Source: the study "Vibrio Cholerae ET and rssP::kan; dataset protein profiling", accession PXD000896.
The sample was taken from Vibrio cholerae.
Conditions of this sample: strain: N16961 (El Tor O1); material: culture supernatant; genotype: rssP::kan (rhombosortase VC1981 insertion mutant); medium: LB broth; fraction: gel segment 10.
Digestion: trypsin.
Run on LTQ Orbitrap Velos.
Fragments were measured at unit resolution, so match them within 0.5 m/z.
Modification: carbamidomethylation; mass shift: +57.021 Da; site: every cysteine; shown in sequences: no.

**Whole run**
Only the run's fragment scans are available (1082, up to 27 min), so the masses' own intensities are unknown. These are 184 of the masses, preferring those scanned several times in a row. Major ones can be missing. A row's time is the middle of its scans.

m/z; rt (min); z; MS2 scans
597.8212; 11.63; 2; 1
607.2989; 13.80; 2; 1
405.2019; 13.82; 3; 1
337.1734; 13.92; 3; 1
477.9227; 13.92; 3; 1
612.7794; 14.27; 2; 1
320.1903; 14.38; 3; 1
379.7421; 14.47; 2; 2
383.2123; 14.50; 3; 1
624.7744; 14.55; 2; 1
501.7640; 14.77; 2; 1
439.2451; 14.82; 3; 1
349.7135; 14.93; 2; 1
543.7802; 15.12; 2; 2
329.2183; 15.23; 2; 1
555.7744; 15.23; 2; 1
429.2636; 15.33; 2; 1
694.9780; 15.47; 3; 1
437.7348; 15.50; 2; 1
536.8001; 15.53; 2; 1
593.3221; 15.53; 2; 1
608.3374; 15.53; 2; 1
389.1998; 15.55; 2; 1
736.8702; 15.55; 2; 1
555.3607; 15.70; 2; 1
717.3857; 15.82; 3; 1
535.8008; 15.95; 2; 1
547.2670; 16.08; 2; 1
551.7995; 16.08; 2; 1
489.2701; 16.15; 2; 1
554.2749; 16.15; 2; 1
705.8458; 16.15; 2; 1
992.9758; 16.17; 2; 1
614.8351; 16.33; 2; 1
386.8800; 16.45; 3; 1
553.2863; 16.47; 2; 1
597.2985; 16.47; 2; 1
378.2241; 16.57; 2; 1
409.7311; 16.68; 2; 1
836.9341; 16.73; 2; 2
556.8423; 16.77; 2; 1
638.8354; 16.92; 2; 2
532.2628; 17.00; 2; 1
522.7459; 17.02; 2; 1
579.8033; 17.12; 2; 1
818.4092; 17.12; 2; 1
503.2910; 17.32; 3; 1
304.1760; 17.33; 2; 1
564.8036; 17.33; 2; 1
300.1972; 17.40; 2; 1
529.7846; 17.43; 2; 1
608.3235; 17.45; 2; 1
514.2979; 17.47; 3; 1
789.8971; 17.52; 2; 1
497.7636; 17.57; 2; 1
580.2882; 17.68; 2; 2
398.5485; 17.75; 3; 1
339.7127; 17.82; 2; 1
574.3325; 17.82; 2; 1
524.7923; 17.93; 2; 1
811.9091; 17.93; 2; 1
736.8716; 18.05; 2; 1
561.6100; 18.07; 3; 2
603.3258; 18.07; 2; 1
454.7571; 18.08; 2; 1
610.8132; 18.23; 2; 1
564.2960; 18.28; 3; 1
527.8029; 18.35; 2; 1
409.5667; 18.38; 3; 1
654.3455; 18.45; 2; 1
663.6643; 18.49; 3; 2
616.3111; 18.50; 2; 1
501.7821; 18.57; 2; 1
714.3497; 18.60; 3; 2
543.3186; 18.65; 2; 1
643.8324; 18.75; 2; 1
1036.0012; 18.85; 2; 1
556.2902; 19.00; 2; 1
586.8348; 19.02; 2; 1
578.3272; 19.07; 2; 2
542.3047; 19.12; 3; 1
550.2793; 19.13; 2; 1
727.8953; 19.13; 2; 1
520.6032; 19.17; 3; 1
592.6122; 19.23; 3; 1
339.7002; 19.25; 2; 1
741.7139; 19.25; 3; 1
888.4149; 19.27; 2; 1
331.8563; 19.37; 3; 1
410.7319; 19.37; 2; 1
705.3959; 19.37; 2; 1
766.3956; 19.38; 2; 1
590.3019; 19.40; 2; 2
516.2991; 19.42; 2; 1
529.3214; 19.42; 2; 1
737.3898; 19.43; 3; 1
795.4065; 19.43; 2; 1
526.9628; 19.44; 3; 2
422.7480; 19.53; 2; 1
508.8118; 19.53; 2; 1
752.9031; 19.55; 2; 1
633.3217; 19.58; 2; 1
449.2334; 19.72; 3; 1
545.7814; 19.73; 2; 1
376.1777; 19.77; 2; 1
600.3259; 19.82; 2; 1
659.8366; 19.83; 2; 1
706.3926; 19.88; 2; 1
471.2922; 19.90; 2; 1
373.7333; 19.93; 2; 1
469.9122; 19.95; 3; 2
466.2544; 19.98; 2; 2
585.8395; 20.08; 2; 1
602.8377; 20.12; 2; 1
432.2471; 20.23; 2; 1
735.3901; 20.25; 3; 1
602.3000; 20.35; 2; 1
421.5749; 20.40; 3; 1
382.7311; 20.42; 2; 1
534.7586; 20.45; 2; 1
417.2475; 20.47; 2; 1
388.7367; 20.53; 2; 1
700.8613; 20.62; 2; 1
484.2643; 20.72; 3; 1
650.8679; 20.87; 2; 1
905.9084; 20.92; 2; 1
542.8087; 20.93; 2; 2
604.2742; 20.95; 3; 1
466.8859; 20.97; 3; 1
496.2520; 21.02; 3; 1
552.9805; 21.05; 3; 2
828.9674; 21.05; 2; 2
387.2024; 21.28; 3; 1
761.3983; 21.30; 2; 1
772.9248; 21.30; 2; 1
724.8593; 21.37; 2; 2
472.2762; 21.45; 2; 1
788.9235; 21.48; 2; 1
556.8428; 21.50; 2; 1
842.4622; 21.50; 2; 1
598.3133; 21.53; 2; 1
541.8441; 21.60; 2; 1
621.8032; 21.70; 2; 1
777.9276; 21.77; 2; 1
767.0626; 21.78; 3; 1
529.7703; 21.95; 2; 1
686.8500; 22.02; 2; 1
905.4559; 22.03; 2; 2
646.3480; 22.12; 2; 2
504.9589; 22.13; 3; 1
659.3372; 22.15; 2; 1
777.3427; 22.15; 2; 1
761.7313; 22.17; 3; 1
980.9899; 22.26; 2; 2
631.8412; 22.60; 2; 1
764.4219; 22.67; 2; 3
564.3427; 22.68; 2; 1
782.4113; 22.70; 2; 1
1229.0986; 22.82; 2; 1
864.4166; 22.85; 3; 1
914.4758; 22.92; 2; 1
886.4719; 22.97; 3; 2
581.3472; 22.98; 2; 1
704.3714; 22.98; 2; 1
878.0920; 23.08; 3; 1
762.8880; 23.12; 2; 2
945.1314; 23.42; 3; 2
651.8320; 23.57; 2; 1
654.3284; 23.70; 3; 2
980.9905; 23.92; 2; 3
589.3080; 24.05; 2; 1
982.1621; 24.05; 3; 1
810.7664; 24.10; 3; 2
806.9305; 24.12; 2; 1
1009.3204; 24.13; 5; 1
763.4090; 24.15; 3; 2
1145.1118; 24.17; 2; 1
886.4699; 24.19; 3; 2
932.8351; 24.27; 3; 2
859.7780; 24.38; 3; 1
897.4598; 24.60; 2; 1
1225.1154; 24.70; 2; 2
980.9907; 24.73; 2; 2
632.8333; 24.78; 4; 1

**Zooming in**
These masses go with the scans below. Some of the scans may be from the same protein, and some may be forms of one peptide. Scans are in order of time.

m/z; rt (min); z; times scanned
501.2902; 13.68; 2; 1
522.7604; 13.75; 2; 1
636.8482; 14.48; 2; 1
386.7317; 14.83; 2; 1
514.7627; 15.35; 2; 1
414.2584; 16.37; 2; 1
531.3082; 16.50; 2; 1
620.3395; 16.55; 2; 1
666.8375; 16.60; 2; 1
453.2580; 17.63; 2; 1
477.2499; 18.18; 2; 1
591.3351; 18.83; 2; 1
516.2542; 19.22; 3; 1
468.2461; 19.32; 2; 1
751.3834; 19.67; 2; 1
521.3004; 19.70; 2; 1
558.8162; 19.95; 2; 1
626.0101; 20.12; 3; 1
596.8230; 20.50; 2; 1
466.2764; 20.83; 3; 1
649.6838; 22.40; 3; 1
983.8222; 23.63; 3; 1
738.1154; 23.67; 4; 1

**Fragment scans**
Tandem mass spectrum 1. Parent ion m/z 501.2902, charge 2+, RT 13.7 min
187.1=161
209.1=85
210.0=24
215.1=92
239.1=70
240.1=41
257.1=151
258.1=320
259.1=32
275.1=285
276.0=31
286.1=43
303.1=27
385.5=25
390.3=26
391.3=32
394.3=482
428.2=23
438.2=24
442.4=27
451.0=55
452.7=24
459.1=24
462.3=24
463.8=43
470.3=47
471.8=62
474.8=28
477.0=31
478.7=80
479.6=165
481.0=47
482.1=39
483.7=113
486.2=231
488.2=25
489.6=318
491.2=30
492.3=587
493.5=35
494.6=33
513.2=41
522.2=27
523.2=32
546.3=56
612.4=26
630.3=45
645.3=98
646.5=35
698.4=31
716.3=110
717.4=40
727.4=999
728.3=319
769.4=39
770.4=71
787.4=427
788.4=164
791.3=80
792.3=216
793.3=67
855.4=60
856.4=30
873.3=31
Proposed sequence: TIAAVRDQK
Conf.: high, 99%
Alternative assignments: nothing close
Protein: Large ribosomal subunit protein uL10 (rplJ, Q9KV32)
Assignments: 275.1 -> y2 | 546.3 -> y4 | 645.3 -> y5 | 716.3 -> y6 | 787.4 -> y7 | 394.3 -> y7++ | 215.1 -> b2 | 286.1 -> b3 | 612.4 -> b6 | 727.4 -> b7 | 855.4 -> b8 | 257.1 -> y2-H2O | 698.4 -> y6-H2O | 769.4 -> y7-H2O | 770.4 -> y7-NH3 | 438.2 -> b5-H2O | 187.1 -> a2 | 258.1 -> a3 | 492.3 -> parent-H2O++ | 717.4 -> y6 13C | 728.3 -> b7 13C | 788.4 -> y7 13C | 856.4 -> b8 13C

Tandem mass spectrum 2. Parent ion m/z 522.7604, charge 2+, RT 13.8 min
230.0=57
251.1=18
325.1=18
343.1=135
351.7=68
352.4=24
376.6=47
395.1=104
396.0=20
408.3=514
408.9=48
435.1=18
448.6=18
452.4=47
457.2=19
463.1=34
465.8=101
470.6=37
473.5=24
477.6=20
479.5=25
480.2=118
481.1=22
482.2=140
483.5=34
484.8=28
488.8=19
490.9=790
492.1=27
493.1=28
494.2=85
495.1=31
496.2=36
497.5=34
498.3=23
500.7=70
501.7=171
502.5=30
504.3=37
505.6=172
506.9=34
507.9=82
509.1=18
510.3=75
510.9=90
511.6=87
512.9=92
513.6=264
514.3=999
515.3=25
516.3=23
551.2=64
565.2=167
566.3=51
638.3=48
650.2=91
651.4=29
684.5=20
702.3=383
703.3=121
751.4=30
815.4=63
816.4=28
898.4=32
Proposed sequence: NDIHAVTM[Oxidation]K
Conf.: high, 99%
Alternative assignments: nothing close
Protein: BolA family transcriptional regulator (EYB64_09465, A0A7Z7YEM3)
Assignments: 395.1 -> y3 | 494.2 -> y4 | 565.2 -> y5 | 702.3 -> y6 | 351.7 -> y6++ | 815.4 -> y7 | 408.3 -> y7++ | 465.8 -> y8++ | 230.0 -> b2 | 343.1 -> b3 | 480.2 -> b4 | 551.2 -> b5 | 650.2 -> b6 | 751.4 -> b7 | 898.4 -> b8 | 325.1 -> b3-H2O | 463.1 -> b4-NH3 | 513.6 -> parent-H2O++ | 396.0 -> y3 13C | 481.1 -> b4 13C | 495.1 -> y4 13C | 566.3 -> y5 13C | 651.4 -> b6 13C | 703.3 -> y6 13C | 816.4 -> y7 13C

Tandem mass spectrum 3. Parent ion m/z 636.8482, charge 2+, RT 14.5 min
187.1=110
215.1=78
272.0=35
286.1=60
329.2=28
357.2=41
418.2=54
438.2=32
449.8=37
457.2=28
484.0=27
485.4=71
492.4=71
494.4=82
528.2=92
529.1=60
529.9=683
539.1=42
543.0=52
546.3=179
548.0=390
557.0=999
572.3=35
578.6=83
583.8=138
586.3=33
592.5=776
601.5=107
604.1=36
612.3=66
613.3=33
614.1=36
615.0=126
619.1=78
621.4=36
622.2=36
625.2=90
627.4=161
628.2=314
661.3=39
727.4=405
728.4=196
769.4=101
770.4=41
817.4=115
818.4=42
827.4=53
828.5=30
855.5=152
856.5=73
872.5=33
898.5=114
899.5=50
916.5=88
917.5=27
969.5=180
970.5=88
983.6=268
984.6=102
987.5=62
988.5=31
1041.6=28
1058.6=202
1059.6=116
Against scan 1, this peptide measures about 271.12 Da heavier. Shared peaks include scan 1's b2, b3, b6, b7 and b8. Moved by the same mass: scan 1's y2 to 546.3 (y5 here), y4 to 817.4 (y7 here), y5 to 916.5 (y8 here), y6 to 987.5 (y9 here), y7 to 1058.6 (y10 here).
Proposed sequence: TIAAVRDQKEAA
Conf.: high, 99%
Alternative assignments: nothing close
Protein: Large ribosomal subunit protein uL10 (rplJ, Q9KV32)
Assignments: 418.2 -> y4 | 546.3 -> y5 | 661.3 -> y6 | 817.4 -> y7 | 916.5 -> y8 | 987.5 -> y9 | 494.4 -> y9++ | 1058.6 -> y10 | 529.9 -> y10++ | 586.3 -> y11++ | 215.1 -> b2 | 286.1 -> b3 | 357.2 -> b4 | 612.3 -> b6 | 727.4 -> b7 | 855.5 -> b8 | 983.6 -> b9 | 557.0 -> b10++ | 592.5 -> b11++ | 528.2 -> y5-H2O | 898.5 -> y8-H2O | 969.5 -> y9-H2O | 1041.6 -> y10-NH3 | 438.2 -> b5-H2O | 548.0 -> b10-H2O++ | 187.1 -> a2 | 329.2 -> a4 | 827.4 -> a8 | 628.2 -> parent-H2O++ | 613.3 -> b6 13C | 728.4 -> b7 13C | 818.4 -> y7 13C | 856.5 -> b8 13C | 917.5 -> y8 13C | 984.6 -> b9 13C | 988.5 -> y9 13C | 1059.6 -> y10 13C

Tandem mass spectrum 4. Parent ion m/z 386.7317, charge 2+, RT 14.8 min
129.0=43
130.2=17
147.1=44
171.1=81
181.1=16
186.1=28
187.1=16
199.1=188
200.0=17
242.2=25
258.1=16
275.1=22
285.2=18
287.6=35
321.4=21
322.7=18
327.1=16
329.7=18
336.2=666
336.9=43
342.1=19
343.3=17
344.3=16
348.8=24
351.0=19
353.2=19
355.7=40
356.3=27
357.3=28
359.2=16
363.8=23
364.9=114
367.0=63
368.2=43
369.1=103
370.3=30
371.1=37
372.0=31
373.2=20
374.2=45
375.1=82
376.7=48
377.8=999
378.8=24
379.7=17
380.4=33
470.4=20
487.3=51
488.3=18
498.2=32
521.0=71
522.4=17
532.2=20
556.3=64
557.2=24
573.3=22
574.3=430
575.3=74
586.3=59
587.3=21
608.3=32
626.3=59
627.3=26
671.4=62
Proposed sequence: TPSVIQK
Conf.: fairly high, 95%
Alternative assignments: nothing close
Protein: DNA-binding protein (vicH, A0A655UN98)
Assignments: 147.1 -> y1 | 275.1 -> y2 | 487.3 -> y4 | 574.3 -> y5 | 671.4 -> y6 | 336.2 -> y6++ | 199.1 -> b2 | 498.2 -> b5 | 626.3 -> b6 | 129.0 -> y1-H2O | 556.3 -> y5-H2O | 608.3 -> b6-H2O | 171.1 -> a2 | 377.8 -> parent-H2O++ | 488.3 -> y4 13C | 575.3 -> y5 13C | 627.3 -> b6 13C

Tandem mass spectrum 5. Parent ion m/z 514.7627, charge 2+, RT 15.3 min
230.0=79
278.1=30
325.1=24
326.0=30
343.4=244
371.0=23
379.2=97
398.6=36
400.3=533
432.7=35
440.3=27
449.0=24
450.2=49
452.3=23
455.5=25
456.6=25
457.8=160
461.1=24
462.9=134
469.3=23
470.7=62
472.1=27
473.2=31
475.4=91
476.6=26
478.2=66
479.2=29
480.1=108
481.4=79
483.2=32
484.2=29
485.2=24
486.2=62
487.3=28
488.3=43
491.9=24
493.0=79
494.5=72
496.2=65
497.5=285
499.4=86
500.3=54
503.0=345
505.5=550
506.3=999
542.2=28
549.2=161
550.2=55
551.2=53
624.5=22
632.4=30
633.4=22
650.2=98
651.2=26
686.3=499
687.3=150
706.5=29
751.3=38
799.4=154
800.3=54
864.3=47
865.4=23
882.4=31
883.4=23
Relative to scan 2, this peptide measures about 16.00 Da lighter. Recurring here: scan 2's b2, b4, b5, b6 and b7. Shifted by that mass: that scan's b8 to 882.4, y3 to 379.2, y4 to 478.2, y5 to 549.2, y6 to 686.3.
Proposed sequence: NDIHAVTMK
Conf.: high, 99%
Alternative assignments: nothing close
Protein: BolA family transcriptional regulator (EYB64_09465, A0A7Z7YEM3)
Assignments: 278.1 -> y2 | 379.2 -> y3 | 478.2 -> y4 | 549.2 -> y5 | 686.3 -> y6 | 799.4 -> y7 | 400.3 -> y7++ | 457.8 -> y8++ | 230.0 -> b2 | 480.1 -> b4 | 551.2 -> b5 | 650.2 -> b6 | 751.3 -> b7 | 882.4 -> b8 | 325.1 -> b3-H2O | 326.0 -> b3-NH3 | 864.3 -> b8-H2O | 505.5 -> parent-H2O++ | 550.2 -> y5 13C | 651.2 -> b6 13C | 687.3 -> y6 13C | 800.3 -> y7 13C

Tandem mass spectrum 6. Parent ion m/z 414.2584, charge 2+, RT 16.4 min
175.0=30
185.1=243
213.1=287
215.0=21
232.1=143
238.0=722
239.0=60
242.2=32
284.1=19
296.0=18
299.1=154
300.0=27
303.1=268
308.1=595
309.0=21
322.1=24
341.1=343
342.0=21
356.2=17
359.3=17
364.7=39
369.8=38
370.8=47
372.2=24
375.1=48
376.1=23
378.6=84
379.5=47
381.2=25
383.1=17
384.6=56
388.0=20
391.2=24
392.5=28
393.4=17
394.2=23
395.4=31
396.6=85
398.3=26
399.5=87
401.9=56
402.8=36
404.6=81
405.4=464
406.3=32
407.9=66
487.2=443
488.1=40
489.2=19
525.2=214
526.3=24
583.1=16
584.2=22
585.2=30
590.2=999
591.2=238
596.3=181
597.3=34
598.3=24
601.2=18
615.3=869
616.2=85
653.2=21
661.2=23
Proposed sequence: VIQAIAGR
Conf.: high, 98%
Alternative assignments: nothing close
Protein: Protein ytfJ (ytfJ, A0A0H7GNK3)
Assignments: 175.0 -> y1 | 232.1 -> y2 | 303.1 -> y3 | 487.2 -> y5 | 615.3 -> y6 | 308.1 -> y6++ | 213.1 -> b2 | 341.1 -> b3 | 525.2 -> b5 | 596.3 -> b6 | 653.2 -> b7 | 215.0 -> y2-NH3 | 394.2 -> b4-H2O | 185.1 -> a2 | 405.4 -> parent-H2O++ | 488.1 -> y5 13C | 526.3 -> b5 13C | 616.2 -> y6 13C

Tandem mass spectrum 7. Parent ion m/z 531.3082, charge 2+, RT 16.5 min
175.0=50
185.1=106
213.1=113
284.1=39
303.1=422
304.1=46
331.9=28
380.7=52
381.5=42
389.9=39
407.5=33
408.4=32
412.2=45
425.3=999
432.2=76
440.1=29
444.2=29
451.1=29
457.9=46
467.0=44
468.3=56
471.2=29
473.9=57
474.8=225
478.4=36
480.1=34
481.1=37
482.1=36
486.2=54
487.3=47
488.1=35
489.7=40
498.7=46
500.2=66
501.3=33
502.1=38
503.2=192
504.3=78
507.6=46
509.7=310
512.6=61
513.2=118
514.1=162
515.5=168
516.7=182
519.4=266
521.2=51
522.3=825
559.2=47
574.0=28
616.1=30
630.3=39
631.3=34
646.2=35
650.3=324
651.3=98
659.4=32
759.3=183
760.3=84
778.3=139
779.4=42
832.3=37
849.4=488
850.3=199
Proposed sequence: LVAQFAEKR
Conf.: high, 99%
Alternative assignments: nothing close
Protein: Small ribosomal subunit protein uS14 (rpsN, Q9KNZ7)
Assignments: 175.0 -> y1 | 303.1 -> y2 | 432.2 -> y3 | 503.2 -> y4 | 650.3 -> y5 | 778.3 -> y6 | 849.4 -> y7 | 425.3 -> y7++ | 474.8 -> y8++ | 213.1 -> b2 | 284.1 -> b3 | 412.2 -> b4 | 559.2 -> b5 | 630.3 -> b6 | 759.3 -> b7 | 486.2 -> y4-NH3 | 832.3 -> y7-NH3 | 185.1 -> a2 | 522.3 -> parent-H2O++ | 504.3 -> y4 13C | 651.3 -> y5 13C | 779.4 -> y6 13C | 850.3 -> y7 13C

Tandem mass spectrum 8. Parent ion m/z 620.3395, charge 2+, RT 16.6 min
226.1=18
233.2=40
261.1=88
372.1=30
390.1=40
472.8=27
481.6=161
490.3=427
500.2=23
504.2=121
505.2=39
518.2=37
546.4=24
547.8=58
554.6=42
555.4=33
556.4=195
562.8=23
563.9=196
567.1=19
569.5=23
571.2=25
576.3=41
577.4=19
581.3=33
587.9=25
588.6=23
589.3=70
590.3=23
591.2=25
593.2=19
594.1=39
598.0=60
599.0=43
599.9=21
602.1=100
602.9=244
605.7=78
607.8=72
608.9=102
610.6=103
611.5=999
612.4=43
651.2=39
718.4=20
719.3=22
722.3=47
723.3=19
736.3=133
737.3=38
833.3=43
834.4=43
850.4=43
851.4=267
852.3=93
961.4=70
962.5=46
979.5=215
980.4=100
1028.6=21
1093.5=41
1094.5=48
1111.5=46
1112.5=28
Proposed sequence: LFKDFAKENK
Conf.: high, 99%
Alternative assignments: nothing close
Protein: Large ribosomal subunit protein uL10 (rplJ, Q9KV32)
Assignments: 390.1 -> y3 | 518.2 -> y4 | 589.3 -> y5 | 736.3 -> y6 | 851.4 -> y7 | 563.9 -> y9++ | 504.2 -> b4 | 651.2 -> b5 | 722.3 -> b6 | 850.4 -> b7 | 1093.5 -> b9 | 500.2 -> y4-H2O | 571.2 -> y5-H2O | 718.4 -> y6-H2O | 719.3 -> y6-NH3 | 834.4 -> y7-NH3 | 233.2 -> a2 | 261.1 -> y2 or b2 | 490.3 -> y8++ or b8++ | 979.5 -> y8 or b8 | 611.5 -> parent-H2O++ | 505.2 -> b4 13C | 590.3 -> y5 13C | 723.3 -> b6 13C | 737.3 -> y6 13C | 852.3 -> y7 13C

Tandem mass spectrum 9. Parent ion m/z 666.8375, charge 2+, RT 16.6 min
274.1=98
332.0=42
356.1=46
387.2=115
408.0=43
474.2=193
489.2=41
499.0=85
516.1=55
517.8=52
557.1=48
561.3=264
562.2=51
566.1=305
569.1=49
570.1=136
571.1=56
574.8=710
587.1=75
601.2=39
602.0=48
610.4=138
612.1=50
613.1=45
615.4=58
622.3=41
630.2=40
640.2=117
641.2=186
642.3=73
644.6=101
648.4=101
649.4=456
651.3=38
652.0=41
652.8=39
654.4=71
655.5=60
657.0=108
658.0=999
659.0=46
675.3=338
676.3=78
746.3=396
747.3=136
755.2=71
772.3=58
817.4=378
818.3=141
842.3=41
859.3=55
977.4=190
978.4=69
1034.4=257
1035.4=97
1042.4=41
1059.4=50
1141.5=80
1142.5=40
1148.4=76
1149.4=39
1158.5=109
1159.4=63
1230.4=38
Proposed sequence: LANGCAANSSLVR
Conf.: high, 99%
Alternative assignments: nothing close
Protein: Trimethylamine-N-oxide reductase (F0M16_02075, A0A6N1SIL9)
Assignments: 274.1 -> y2 | 387.2 -> y3 | 474.2 -> y4 | 561.3 -> y5 | 675.3 -> y6 | 746.3 -> y7 | 817.4 -> y8 | 977.4 -> y9 | 489.2 -> y9++ | 1034.4 -> y10 | 517.8 -> y10++ | 1148.4 -> y11 | 574.8 -> y11++ | 610.4 -> y12++ | 356.1 -> b4 | 516.1 -> b5 | 587.1 -> b6 | 772.3 -> b8 | 859.3 -> b9 | 1059.4 -> b11 | 1158.5 -> b12 | 499.0 -> b5-NH3 | 569.1 -> b6-H2O | 570.1 -> b6-NH3 | 640.2 -> b7-H2O | 641.2 -> b7-NH3 | 755.2 -> b8-NH3 | 842.3 -> b9-NH3 | 1042.4 -> b11-NH3 | 1141.5 -> b12-NH3 | 630.2 -> a7 | 658.0 -> parent-H2O++ | 562.2 -> y5 13C | 571.1 -> b6-NH3 13C | 642.3 -> b7-NH3 13C | 676.3 -> y6 13C | 747.3 -> y7 13C | 818.3 -> y8 13C | 978.4 -> y9 13C | 1035.4 -> y10 13C | 1142.5 -> b12-NH3 13C | 1149.4 -> y11 13C | 1159.4 -> b12 13C

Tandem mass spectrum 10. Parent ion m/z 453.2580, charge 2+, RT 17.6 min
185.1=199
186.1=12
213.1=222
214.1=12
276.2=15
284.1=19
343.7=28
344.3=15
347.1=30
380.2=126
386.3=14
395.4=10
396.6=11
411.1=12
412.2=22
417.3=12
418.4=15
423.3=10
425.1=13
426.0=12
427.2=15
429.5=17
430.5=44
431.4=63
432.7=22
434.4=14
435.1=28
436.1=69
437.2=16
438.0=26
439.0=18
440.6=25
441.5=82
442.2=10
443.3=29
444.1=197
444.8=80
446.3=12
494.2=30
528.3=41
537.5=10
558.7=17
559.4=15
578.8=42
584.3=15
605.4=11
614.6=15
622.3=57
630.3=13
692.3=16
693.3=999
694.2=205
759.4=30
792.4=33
Compared with scan 7, this peptide measures about 156.10 Da lighter. Shared peaks include scan 7's b2, b4 and b7. Moved by the same mass: that scan's y4 to 347.1 (y3 here), y5 to 494.2 (y4 here), y6 to 622.3 (y5 here), y7 to 693.3 (y6 here).
Proposed sequence: LVAQFAEK
Conf.: high, 99%
Alternative assignments: nothing close
Protein: Small ribosomal subunit protein uS14 (rpsN, Q9KNZ7)
Assignments: 347.1 -> y3 | 494.2 -> y4 | 622.3 -> y5 | 693.3 -> y6 | 792.4 -> y7 | 213.1 -> b2 | 412.2 -> b4 | 759.4 -> b7 | 185.1 -> a2 | 444.1 -> parent-H2O++ | 694.2 -> y6 13C

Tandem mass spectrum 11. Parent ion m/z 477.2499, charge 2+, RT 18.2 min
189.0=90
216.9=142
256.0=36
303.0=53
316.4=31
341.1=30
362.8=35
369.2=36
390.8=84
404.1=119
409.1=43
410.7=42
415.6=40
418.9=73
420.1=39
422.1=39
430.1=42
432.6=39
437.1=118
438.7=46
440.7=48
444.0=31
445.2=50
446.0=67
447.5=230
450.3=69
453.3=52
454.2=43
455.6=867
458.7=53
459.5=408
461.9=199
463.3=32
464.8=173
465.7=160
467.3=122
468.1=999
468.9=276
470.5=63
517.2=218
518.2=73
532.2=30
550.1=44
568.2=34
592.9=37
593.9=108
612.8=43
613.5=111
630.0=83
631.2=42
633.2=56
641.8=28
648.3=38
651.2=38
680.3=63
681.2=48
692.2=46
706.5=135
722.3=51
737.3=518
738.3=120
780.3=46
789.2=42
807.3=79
Proposed sequence: DTGYLTGVK
Conf.: high, 99%
Alternative assignments: nothing close
Protein: Putrescine-binding periplasmic protein (potD-2, A0A655XAD7)
Assignments: 303.0 -> y3 | 404.1 -> y4 | 517.2 -> y5 | 737.3 -> y7 | 216.9 -> b2 | 437.1 -> b4 | 550.1 -> b5 | 651.2 -> b6 | 807.3 -> b8 | 256.0 -> b3-H2O | 532.2 -> b5-H2O | 633.2 -> b6-H2O | 789.2 -> b8-H2O | 189.0 -> a2 | 409.1 -> a4 | 468.1 -> parent-H2O++ | 518.2 -> y5 13C | 738.3 -> y7 13C

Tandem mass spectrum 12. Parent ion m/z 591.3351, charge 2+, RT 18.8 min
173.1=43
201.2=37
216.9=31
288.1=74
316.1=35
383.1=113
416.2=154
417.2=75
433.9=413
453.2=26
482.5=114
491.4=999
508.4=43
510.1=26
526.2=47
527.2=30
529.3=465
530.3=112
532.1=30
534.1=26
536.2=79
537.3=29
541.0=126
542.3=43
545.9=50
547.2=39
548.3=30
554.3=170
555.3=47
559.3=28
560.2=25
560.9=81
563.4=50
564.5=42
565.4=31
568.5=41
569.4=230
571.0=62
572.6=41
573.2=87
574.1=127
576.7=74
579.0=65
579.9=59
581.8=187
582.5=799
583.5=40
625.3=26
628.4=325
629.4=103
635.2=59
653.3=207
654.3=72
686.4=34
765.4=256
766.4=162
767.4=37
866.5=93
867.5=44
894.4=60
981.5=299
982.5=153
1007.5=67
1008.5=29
Proposed sequence: TVDTHVLQLR
Conf.: high, 99%
Alternative assignments: nothing close
Protein: Transcriptional regulatory protein VxrB (vxrB, Q9KM23)
Assignments: 416.2 -> y3 | 529.3 -> y4 | 628.4 -> y5 | 765.4 -> y6 | 383.1 -> y6++ | 866.5 -> y7 | 433.9 -> y7++ | 981.5 -> y8 | 491.4 -> y8++ | 541.0 -> y9++ | 201.2 -> b2 | 316.1 -> b3 | 417.2 -> b4 | 554.3 -> b5 | 653.3 -> b6 | 894.4 -> b8 | 1007.5 -> b9 | 482.5 -> y8-H2O++ | 536.2 -> b5-H2O | 635.2 -> b6-H2O | 173.1 -> a2 | 526.2 -> a5 | 625.3 -> a6 | 582.5 -> parent-H2O++ | 530.3 -> y4 13C | 537.3 -> b5-H2O 13C | 555.3 -> b5 13C | 629.4 -> y5 13C | 654.3 -> b6 13C | 867.5 -> y7 13C | 982.5 -> y8 13C | 1008.5 -> b9 13C

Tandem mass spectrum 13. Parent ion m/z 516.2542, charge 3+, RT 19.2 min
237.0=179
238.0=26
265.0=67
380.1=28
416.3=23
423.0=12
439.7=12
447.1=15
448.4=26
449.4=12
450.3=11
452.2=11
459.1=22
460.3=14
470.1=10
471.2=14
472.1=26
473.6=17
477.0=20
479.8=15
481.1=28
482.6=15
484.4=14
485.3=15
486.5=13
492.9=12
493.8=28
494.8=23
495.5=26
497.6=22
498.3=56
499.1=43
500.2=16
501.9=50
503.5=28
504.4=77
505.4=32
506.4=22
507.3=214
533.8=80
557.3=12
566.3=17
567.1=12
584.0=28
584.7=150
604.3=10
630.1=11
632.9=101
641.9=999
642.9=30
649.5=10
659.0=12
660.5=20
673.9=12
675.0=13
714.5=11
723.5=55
Proposed sequence: TYDTGIEHDVALGR
Conf.: high, 99%
Alternative assignments: nothing close
Protein: Amino acid ABC transporter substrate-binding protein (FXE67_00245, A0A6N1QGG9)
Assignments: 416.3 -> y4 | 533.8 -> y10++ | 584.7 -> y11++ | 641.9 -> y12++ | 723.5 -> y13++ | 265.0 -> b2 | 380.1 -> b3 | 481.1 -> b4 | 632.9 -> y12-H2O++ | 237.0 -> a2

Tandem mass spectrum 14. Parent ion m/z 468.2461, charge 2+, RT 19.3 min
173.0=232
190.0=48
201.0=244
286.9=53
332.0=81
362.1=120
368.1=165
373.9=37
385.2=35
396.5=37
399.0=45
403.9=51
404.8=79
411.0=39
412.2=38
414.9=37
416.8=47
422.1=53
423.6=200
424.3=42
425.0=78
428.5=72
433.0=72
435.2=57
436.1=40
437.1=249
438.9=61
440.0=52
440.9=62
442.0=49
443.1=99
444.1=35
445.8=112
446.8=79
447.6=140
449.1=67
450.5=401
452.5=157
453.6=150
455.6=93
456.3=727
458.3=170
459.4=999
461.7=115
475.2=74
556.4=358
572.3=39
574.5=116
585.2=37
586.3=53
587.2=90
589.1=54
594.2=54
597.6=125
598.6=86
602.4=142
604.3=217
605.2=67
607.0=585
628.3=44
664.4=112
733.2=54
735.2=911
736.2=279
Proposed sequence: SLMELGSAK
Conf.: high, 98%
Alternative assignments: nothing close
Protein: DUF2799 domain-containing protein (D6U24_14900, A0A0H6N5Z6)
Assignments: 362.1 -> y4 | 475.2 -> y5 | 604.3 -> y6 | 735.2 -> y7 | 368.1 -> y7++ | 201.0 -> b2 | 332.0 -> b3 | 586.3 -> y6-H2O | 587.2 -> y6-NH3 | 443.1 -> b4-H2O | 173.0 -> a2 | 459.4 -> parent-H2O++ | 444.1 -> b4-H2O 13C | 605.2 -> y6 13C | 736.2 -> y7 13C

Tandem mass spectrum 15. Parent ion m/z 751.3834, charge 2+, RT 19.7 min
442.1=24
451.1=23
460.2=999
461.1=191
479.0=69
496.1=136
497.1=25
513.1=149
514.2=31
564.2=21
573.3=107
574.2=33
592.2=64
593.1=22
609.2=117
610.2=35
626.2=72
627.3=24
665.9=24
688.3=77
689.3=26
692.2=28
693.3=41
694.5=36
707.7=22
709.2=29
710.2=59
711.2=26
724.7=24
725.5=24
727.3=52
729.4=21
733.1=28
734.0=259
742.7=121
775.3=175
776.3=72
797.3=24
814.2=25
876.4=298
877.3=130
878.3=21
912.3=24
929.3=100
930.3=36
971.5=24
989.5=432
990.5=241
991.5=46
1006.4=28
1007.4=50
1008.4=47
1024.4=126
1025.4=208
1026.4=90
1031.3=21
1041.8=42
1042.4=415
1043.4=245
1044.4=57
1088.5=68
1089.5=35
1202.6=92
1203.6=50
Proposed sequence: NGGANVLTSDIPTSR
Conf.: high, 99%
Alternative assignments: nothing close
Protein: Trimethylamine-N-oxide reductase (F0M16_02075, A0A6N1SIL9)
Assignments: 460.2 -> y4 | 573.3 -> y5 | 688.3 -> y6 | 775.3 -> y7 | 876.4 -> y8 | 989.5 -> y9 | 1088.5 -> y10 | 1202.6 -> y11 | 513.1 -> b6 | 626.2 -> b7 | 727.3 -> b8 | 929.3 -> b10 | 1042.4 -> b11 | 442.1 -> y4-H2O | 971.5 -> y9-H2O | 496.1 -> b6-NH3 | 609.2 -> b7-NH3 | 709.2 -> b8-H2O | 710.2 -> b8-NH3 | 797.3 -> b9-NH3 | 912.3 -> b10-NH3 | 1024.4 -> b11-H2O | 1025.4 -> b11-NH3 | 461.1 -> y4 13C | 497.1 -> b6-NH3 13C | 514.2 -> b6 13C | 574.2 -> y5 13C | 610.2 -> b7-NH3 13C | 627.3 -> b7 13C | 689.3 -> y6 13C | 711.2 -> b8-NH3 13C | 776.3 -> y7 13C | 877.3 -> y8 13C | 930.3 -> b10 13C | 990.5 -> y9 13C | 1026.4 -> b11-NH3 13C | 1043.4 -> b11 13C | 1089.5 -> y10 13C | 1203.6 -> y11 13C

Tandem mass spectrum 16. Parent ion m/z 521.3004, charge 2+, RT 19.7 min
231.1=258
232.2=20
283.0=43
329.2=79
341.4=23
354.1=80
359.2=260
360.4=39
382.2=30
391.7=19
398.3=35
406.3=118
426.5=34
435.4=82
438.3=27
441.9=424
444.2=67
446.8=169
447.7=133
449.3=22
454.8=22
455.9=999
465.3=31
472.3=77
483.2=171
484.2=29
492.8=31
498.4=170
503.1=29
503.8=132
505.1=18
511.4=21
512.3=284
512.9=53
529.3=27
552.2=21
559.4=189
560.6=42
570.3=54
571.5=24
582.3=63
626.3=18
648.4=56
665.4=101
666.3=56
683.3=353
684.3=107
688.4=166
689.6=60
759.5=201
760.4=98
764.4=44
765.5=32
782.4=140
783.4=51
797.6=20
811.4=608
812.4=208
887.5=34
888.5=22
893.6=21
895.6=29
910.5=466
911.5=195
Proposed sequence: GPQAESIKVL
Conf.: high, 99%
Alternative assignments: nothing close
Protein: Cold-shock protein (BC353_10205, A0A085R574)
Assignments: 231.1 -> y2 | 359.2 -> y3 | 472.3 -> y4 | 559.4 -> y5 | 688.4 -> y6 | 759.5 -> y7 | 887.5 -> y8 | 444.2 -> y8++ | 492.8 -> y9++ | 354.1 -> b4 | 483.2 -> b5 | 570.3 -> b6 | 683.3 -> b7 | 811.4 -> b8 | 406.3 -> b8++ | 910.5 -> b9 | 455.9 -> b9++ | 435.4 -> y8-H2O++ | 465.3 -> b5-H2O | 552.2 -> b6-H2O | 665.4 -> b7-H2O | 893.6 -> b9-NH3 | 512.3 -> parent-H2O++ | 360.4 -> y3 13C | 484.2 -> b5 13C | 560.6 -> y5 13C | 571.5 -> b6 13C | 684.3 -> b7 13C | 689.6 -> y6 13C | 760.4 -> y7 13C | 812.4 -> b8 13C | 888.5 -> y8 13C | 911.5 -> b9 13C

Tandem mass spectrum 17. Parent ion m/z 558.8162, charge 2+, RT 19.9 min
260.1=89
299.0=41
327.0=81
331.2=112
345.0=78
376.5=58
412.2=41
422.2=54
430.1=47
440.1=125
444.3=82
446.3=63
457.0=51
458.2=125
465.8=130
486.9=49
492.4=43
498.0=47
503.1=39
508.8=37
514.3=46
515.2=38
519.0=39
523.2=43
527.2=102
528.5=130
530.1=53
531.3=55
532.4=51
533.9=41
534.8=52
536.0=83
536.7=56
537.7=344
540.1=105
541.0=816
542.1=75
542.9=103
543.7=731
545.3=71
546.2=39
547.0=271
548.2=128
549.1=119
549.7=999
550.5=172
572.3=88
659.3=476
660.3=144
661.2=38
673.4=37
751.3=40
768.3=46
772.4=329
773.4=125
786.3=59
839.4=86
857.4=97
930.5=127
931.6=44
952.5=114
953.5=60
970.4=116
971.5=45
Proposed sequence: ADGTLSQIALK
Conf.: high, 99%
Alternative assignments: nothing close
Protein: Amino acid ABC transporter substrate-binding protein (FXE67_00245, A0A6N1QGG9)
Assignments: 260.1 -> y2 | 331.2 -> y3 | 444.3 -> y4 | 572.3 -> y5 | 659.3 -> y6 | 772.4 -> y7 | 930.5 -> y9 | 465.8 -> y9++ | 345.0 -> b4 | 458.2 -> b5 | 673.4 -> b7 | 786.3 -> b8 | 857.4 -> b9 | 970.4 -> b10 | 327.0 -> b4-H2O | 440.1 -> b5-H2O | 527.2 -> b6-H2O | 768.3 -> b8-H2O | 839.4 -> b9-H2O | 952.5 -> b10-H2O | 549.7 -> parent-H2O++ | 660.3 -> y6 13C | 773.4 -> y7 13C | 931.6 -> y9 13C | 971.5 -> b10 13C

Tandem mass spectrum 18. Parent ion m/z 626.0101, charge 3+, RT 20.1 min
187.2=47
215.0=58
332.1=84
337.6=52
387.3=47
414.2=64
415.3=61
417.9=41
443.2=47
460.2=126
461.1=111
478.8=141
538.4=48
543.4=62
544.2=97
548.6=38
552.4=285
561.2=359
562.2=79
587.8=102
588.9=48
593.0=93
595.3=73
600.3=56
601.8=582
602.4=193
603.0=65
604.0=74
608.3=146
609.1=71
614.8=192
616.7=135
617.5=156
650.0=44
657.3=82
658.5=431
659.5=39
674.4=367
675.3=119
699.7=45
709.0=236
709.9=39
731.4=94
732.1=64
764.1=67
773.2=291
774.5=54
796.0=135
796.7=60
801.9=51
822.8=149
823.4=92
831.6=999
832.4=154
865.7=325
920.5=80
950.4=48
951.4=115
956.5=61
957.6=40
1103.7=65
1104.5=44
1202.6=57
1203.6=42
Proposed sequence: TLAEGQKVEFVITQGQK
Conf.: high, 99%
Alternative assignments: nothing close
Protein: Cold-shock protein (BC353_10205, A0A085R574)
Assignments: 332.1 -> y3 | 460.2 -> y4 | 561.2 -> y5 | 674.4 -> y6 | 337.6 -> y6++ | 920.5 -> y8 | 731.4 -> y13++ | 796.0 -> y14++ | 831.6 -> y15++ | 215.0 -> b2 | 600.3 -> b6 | 414.2 -> b8++ | 956.5 -> b9 | 478.8 -> b9++ | 1103.7 -> b10 | 552.4 -> b10++ | 1202.6 -> b11 | 601.8 -> b11++ | 658.5 -> b12++ | 709.0 -> b13++ | 865.7 -> b16++ | 443.2 -> y4-NH3 | 544.2 -> y5-NH3 | 657.3 -> y6-NH3 | 593.0 -> b11-H2O++ | 773.2 -> y7 or b14++ | 822.8 -> y15-NH3++ or y15-H2O++ | 562.2 -> y5 13C | 675.3 -> y6 13C | 957.6 -> b9 13C | 1104.5 -> b10 13C | 1203.6 -> b11 13C

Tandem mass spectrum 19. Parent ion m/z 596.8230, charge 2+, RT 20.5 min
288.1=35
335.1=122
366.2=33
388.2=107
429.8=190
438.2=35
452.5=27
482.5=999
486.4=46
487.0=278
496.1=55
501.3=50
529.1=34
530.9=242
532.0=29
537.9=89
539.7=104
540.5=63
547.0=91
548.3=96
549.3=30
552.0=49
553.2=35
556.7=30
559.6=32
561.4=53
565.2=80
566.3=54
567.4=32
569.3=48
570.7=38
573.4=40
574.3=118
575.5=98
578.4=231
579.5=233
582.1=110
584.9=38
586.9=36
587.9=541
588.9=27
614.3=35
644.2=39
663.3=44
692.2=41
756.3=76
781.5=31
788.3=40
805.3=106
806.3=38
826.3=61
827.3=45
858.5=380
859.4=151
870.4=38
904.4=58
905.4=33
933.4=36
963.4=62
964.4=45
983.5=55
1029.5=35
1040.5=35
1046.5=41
Proposed sequence: YGNPM[Oxidation]LIQLK
Conf.: high, 99%
Alternative assignments: nothing close
Protein: DUF3297 family protein (EYB64_20245, A0A0E4G4P9)
Assignments: 388.2 -> y3 | 501.3 -> y4 | 614.3 -> y5 | 858.5 -> y7 | 429.8 -> y7++ | 487.0 -> y8++ | 335.1 -> b3 | 692.2 -> b6 | 805.3 -> b7 | 933.4 -> b8 | 1046.5 -> b9 | 788.3 -> b7-NH3 | 587.9 -> parent-H2O++ | 806.3 -> b7 13C | 859.4 -> y7 13C

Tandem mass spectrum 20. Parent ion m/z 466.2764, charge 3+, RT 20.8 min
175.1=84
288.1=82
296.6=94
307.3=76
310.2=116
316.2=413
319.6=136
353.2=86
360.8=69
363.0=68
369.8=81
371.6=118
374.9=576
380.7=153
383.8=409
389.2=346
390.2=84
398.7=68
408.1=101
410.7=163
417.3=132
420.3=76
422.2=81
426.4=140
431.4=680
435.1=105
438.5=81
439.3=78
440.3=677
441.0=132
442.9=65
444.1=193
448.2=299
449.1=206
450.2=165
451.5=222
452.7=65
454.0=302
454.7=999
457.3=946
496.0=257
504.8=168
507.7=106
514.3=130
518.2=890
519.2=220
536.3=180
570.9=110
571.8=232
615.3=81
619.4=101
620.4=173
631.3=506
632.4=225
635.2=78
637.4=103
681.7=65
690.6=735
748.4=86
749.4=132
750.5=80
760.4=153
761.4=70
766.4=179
Proposed sequence: QKLPGLEIETLR
Conf.: high, 99%
Alternative assignments: nothing close
Protein: Transcriptional regulatory protein VxrB (vxrB, Q9KM23)
Assignments: 175.1 -> y1 | 288.1 -> y2 | 389.2 -> y3 | 518.2 -> y4 | 631.3 -> y5 | 316.2 -> y5++ | 760.4 -> y6 | 380.7 -> y6++ | 514.3 -> y9++ | 570.9 -> y10++ | 635.2 -> y11++ | 637.4 -> b6 | 766.4 -> b7 | 383.8 -> b7++ | 440.3 -> b8++ | 504.8 -> b9++ | 353.2 -> b3-NH3 | 374.9 -> b7-H2O++ | 431.4 -> b8-H2O++ | 390.2 -> y3 13C | 519.2 -> y4 13C | 632.4 -> y5 13C | 761.4 -> y6 13C

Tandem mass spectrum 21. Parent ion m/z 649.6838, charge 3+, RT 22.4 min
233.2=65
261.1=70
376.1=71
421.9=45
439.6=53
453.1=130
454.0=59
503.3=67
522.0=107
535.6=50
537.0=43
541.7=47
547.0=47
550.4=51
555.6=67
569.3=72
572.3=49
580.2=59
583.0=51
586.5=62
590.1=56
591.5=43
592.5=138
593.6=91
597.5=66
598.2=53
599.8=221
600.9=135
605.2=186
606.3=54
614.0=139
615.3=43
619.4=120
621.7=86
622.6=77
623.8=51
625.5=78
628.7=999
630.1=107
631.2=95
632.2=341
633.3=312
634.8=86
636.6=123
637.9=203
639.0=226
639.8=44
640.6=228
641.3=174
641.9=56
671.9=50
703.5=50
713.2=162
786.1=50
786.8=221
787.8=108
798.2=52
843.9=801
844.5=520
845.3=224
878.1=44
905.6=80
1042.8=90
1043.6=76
Proposed sequence: M[Oxidation]IDFLLRPEIAEQISR
Conf.: high, 99%
Alternative assignments: nothing close
Protein: Putrescine-binding periplasmic protein (potD-2, A0A655XAD7)
Assignments: 503.3 -> y4 | 632.2 -> y5 | 703.5 -> y6 | 1042.8 -> y9 | 522.0 -> y9++ | 599.8 -> y10++ | 713.2 -> y12++ | 261.1 -> b2 | 376.1 -> b3 | 905.6 -> b7 | 453.1 -> b7++ | 615.3 -> y5-NH3 | 614.0 -> b10-H2O++ | 233.2 -> a2 | 786.8 -> b13++ or y13++ | 843.9 -> y14++ or b14++ | 1043.6 -> y9 13C

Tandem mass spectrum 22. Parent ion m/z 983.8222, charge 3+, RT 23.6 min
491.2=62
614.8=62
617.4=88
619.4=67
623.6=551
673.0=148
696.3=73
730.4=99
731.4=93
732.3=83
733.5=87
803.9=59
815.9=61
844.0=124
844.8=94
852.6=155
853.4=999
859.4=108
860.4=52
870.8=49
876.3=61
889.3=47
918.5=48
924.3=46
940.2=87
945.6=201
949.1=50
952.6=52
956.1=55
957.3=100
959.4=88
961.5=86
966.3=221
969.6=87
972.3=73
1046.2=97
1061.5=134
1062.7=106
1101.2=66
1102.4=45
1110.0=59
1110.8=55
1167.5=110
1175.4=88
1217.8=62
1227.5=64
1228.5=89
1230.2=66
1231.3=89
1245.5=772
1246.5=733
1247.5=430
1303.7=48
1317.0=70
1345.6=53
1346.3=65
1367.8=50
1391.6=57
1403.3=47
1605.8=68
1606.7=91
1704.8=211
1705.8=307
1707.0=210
Proposed sequence: LGLAYVIEMANAGSSQVPDDSVLQDGTAK
Conf.: fairly high, 90%
Alternative assignments: nothing close
Protein: Aminopeptidase (BC353_11665, A0A395TYC6)
Assignments: 491.2 -> y5 | 619.4 -> y6 | 732.3 -> y7 | 918.5 -> y9 | 1245.5 -> y12 | 673.0 -> y13++ | 852.6 -> y17++ | 1046.2 -> y21++ | 1167.5 -> y23++ | 617.4 -> b6 | 730.4 -> b7 | 859.4 -> b8 | 1061.5 -> b10 | 1175.4 -> b11 | 696.3 -> b14++ | 1605.8 -> b16 | 1704.8 -> b17 | 853.4 -> b17++ | 959.4 -> b19++ | 1230.2 -> b24++ | 1227.5 -> y12-H2O | 1228.5 -> y12-NH3 | 623.6 -> y12++ or b12++ | 844.0 -> b17-H2O++ or y17-NH3++ | 860.4 -> b8 13C

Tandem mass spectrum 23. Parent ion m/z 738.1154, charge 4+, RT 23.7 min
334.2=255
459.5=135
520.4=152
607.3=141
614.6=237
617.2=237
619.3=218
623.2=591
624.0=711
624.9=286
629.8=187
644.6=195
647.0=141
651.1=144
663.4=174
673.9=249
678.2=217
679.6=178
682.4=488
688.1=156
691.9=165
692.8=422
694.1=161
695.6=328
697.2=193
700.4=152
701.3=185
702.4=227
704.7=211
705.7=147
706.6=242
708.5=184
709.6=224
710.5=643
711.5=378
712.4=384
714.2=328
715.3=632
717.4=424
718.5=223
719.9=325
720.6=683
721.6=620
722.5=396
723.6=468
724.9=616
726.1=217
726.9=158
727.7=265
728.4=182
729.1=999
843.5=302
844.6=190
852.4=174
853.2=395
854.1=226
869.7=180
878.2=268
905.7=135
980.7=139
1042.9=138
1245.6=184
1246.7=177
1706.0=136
Same neutral mass as scan 22, at another charge and at about the same time. Shared peaks include that scan's b6, b17++, y6, y12 and y17++.
Proposed sequence: LGLAYVIEMANAGSSQVPDDSVLQDGTAK
Conf.: low, 60%
Alternative assignments: nothing close
Protein: Aminopeptidase (BC353_11665, A0A395TYC6), if the peptide is right
Assignments: 619.3 -> y6 | 1245.6 -> y12 | 623.2 -> y12++ | 852.4 -> y17++ | 980.7 -> y20++ | 617.2 -> b6 | 695.6 -> b14++ | 853.2 -> b17++ | 712.4 -> b7-H2O | 702.4 -> a7

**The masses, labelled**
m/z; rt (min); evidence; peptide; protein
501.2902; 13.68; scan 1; TIAAVRDQK; rplJ
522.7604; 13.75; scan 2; NDIHAVTM[Oxidation]K; BolA family transcriptional regulator (A0A7Z7YEM3)
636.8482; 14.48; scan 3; TIAAVRDQKEAA; rplJ
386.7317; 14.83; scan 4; TPSVIQK; vicH
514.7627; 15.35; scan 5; NDIHAVTMK; BolA family transcriptional regulator (A0A7Z7YEM3)
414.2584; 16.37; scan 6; VIQAIAGR; ytfJ
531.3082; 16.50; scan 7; LVAQFAEKR; rpsN
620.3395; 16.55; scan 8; LFKDFAKENK; rplJ
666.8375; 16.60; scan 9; LANGCAANSSLVR; Trimethylamine-N-oxide reductase (A0A6N1SIL9)
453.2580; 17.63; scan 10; LVAQFAEK; rpsN
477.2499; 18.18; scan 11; DTGYLTGVK; potD-2
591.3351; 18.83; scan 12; TVDTHVLQLR; vxrB
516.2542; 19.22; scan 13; TYDTGIEHDVALGR; Amino acid ABC transporter substrate-binding protein (A0A6N1QGG9)
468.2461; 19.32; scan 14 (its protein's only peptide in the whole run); SLMELGSAK; DUF2799 domain-containing protein (A0A0H6N5Z6) (rests on one peptide)
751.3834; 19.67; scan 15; NGGANVLTSDIPTSR; Trimethylamine-N-oxide reductase (A0A6N1SIL9)
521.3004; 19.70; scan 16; GPQAESIKVL; Cold-shock protein (A0A085R574)
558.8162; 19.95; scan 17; ADGTLSQIALK; Amino acid ABC transporter substrate-binding protein (A0A6N1QGG9)
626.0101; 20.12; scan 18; TLAEGQKVEFVITQGQK; Cold-shock protein (A0A085R574)
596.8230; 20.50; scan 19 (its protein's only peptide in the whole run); YGNPM[Oxidation]LIQLK; DUF3297 family protein (A0A0E4G4P9) (rests on one peptide)
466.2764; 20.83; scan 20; QKLPGLEIETLR; vxrB
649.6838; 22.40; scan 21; M[Oxidation]IDFLLRPEIAEQISR; potD-2
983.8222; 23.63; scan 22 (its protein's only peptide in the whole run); LGLAYVIEMANAGSSQVPDDSVLQDGTAK; Aminopeptidase (A0A395TYC6) (rests on one peptide)
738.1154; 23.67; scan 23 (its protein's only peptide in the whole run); LGLAYVIEMANAGSSQVPDDSVLQDGTAK (uncertain); Aminopeptidase (A0A395TYC6), if the peptide is right (rests on one peptide)

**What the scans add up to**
- Scans 1, 3 and 8: 3 peptides of Large ribosomal subunit protein uL10 (rplJ, Q9KV32). These scans cover residues 95-104 and 151-162 of its 162 residues.
- Scans 7 and 10: 2 peptides of Small ribosomal subunit protein uS14 (rpsN, Q9KNZ7). These scans cover residues 16-24 of its 101 residues.
- Scans 9 and 15: 2 peptides of Trimethylamine-N-oxide reductase (F0M16_02075, A0A6N1SIL9). These scans cover residues 768-795 of its 815 residues.
- Scans 11 and 21: 2 peptides of Putrescine-binding periplasmic protein (potD-2, A0A655XAD7). These scans cover residues 273-297 of its 374 residues.
- Scans 12 and 20: 2 peptides of Transcriptional regulatory protein VxrB (vxrB, Q9KM23). These scans cover residues 216-237 of its 245 residues.
- Scans 13 and 17: 2 peptides of Amino acid ABC transporter substrate-binding protein (FXE67_00245, A0A6N1QGG9). These scans cover residues 157-170 and 230-240 of its 248 residues.
- Scans 16 and 18: 2 peptides of Cold-shock protein (BC353_10205, A0A085R574). These scans cover residues 43-69 of its 69 residues.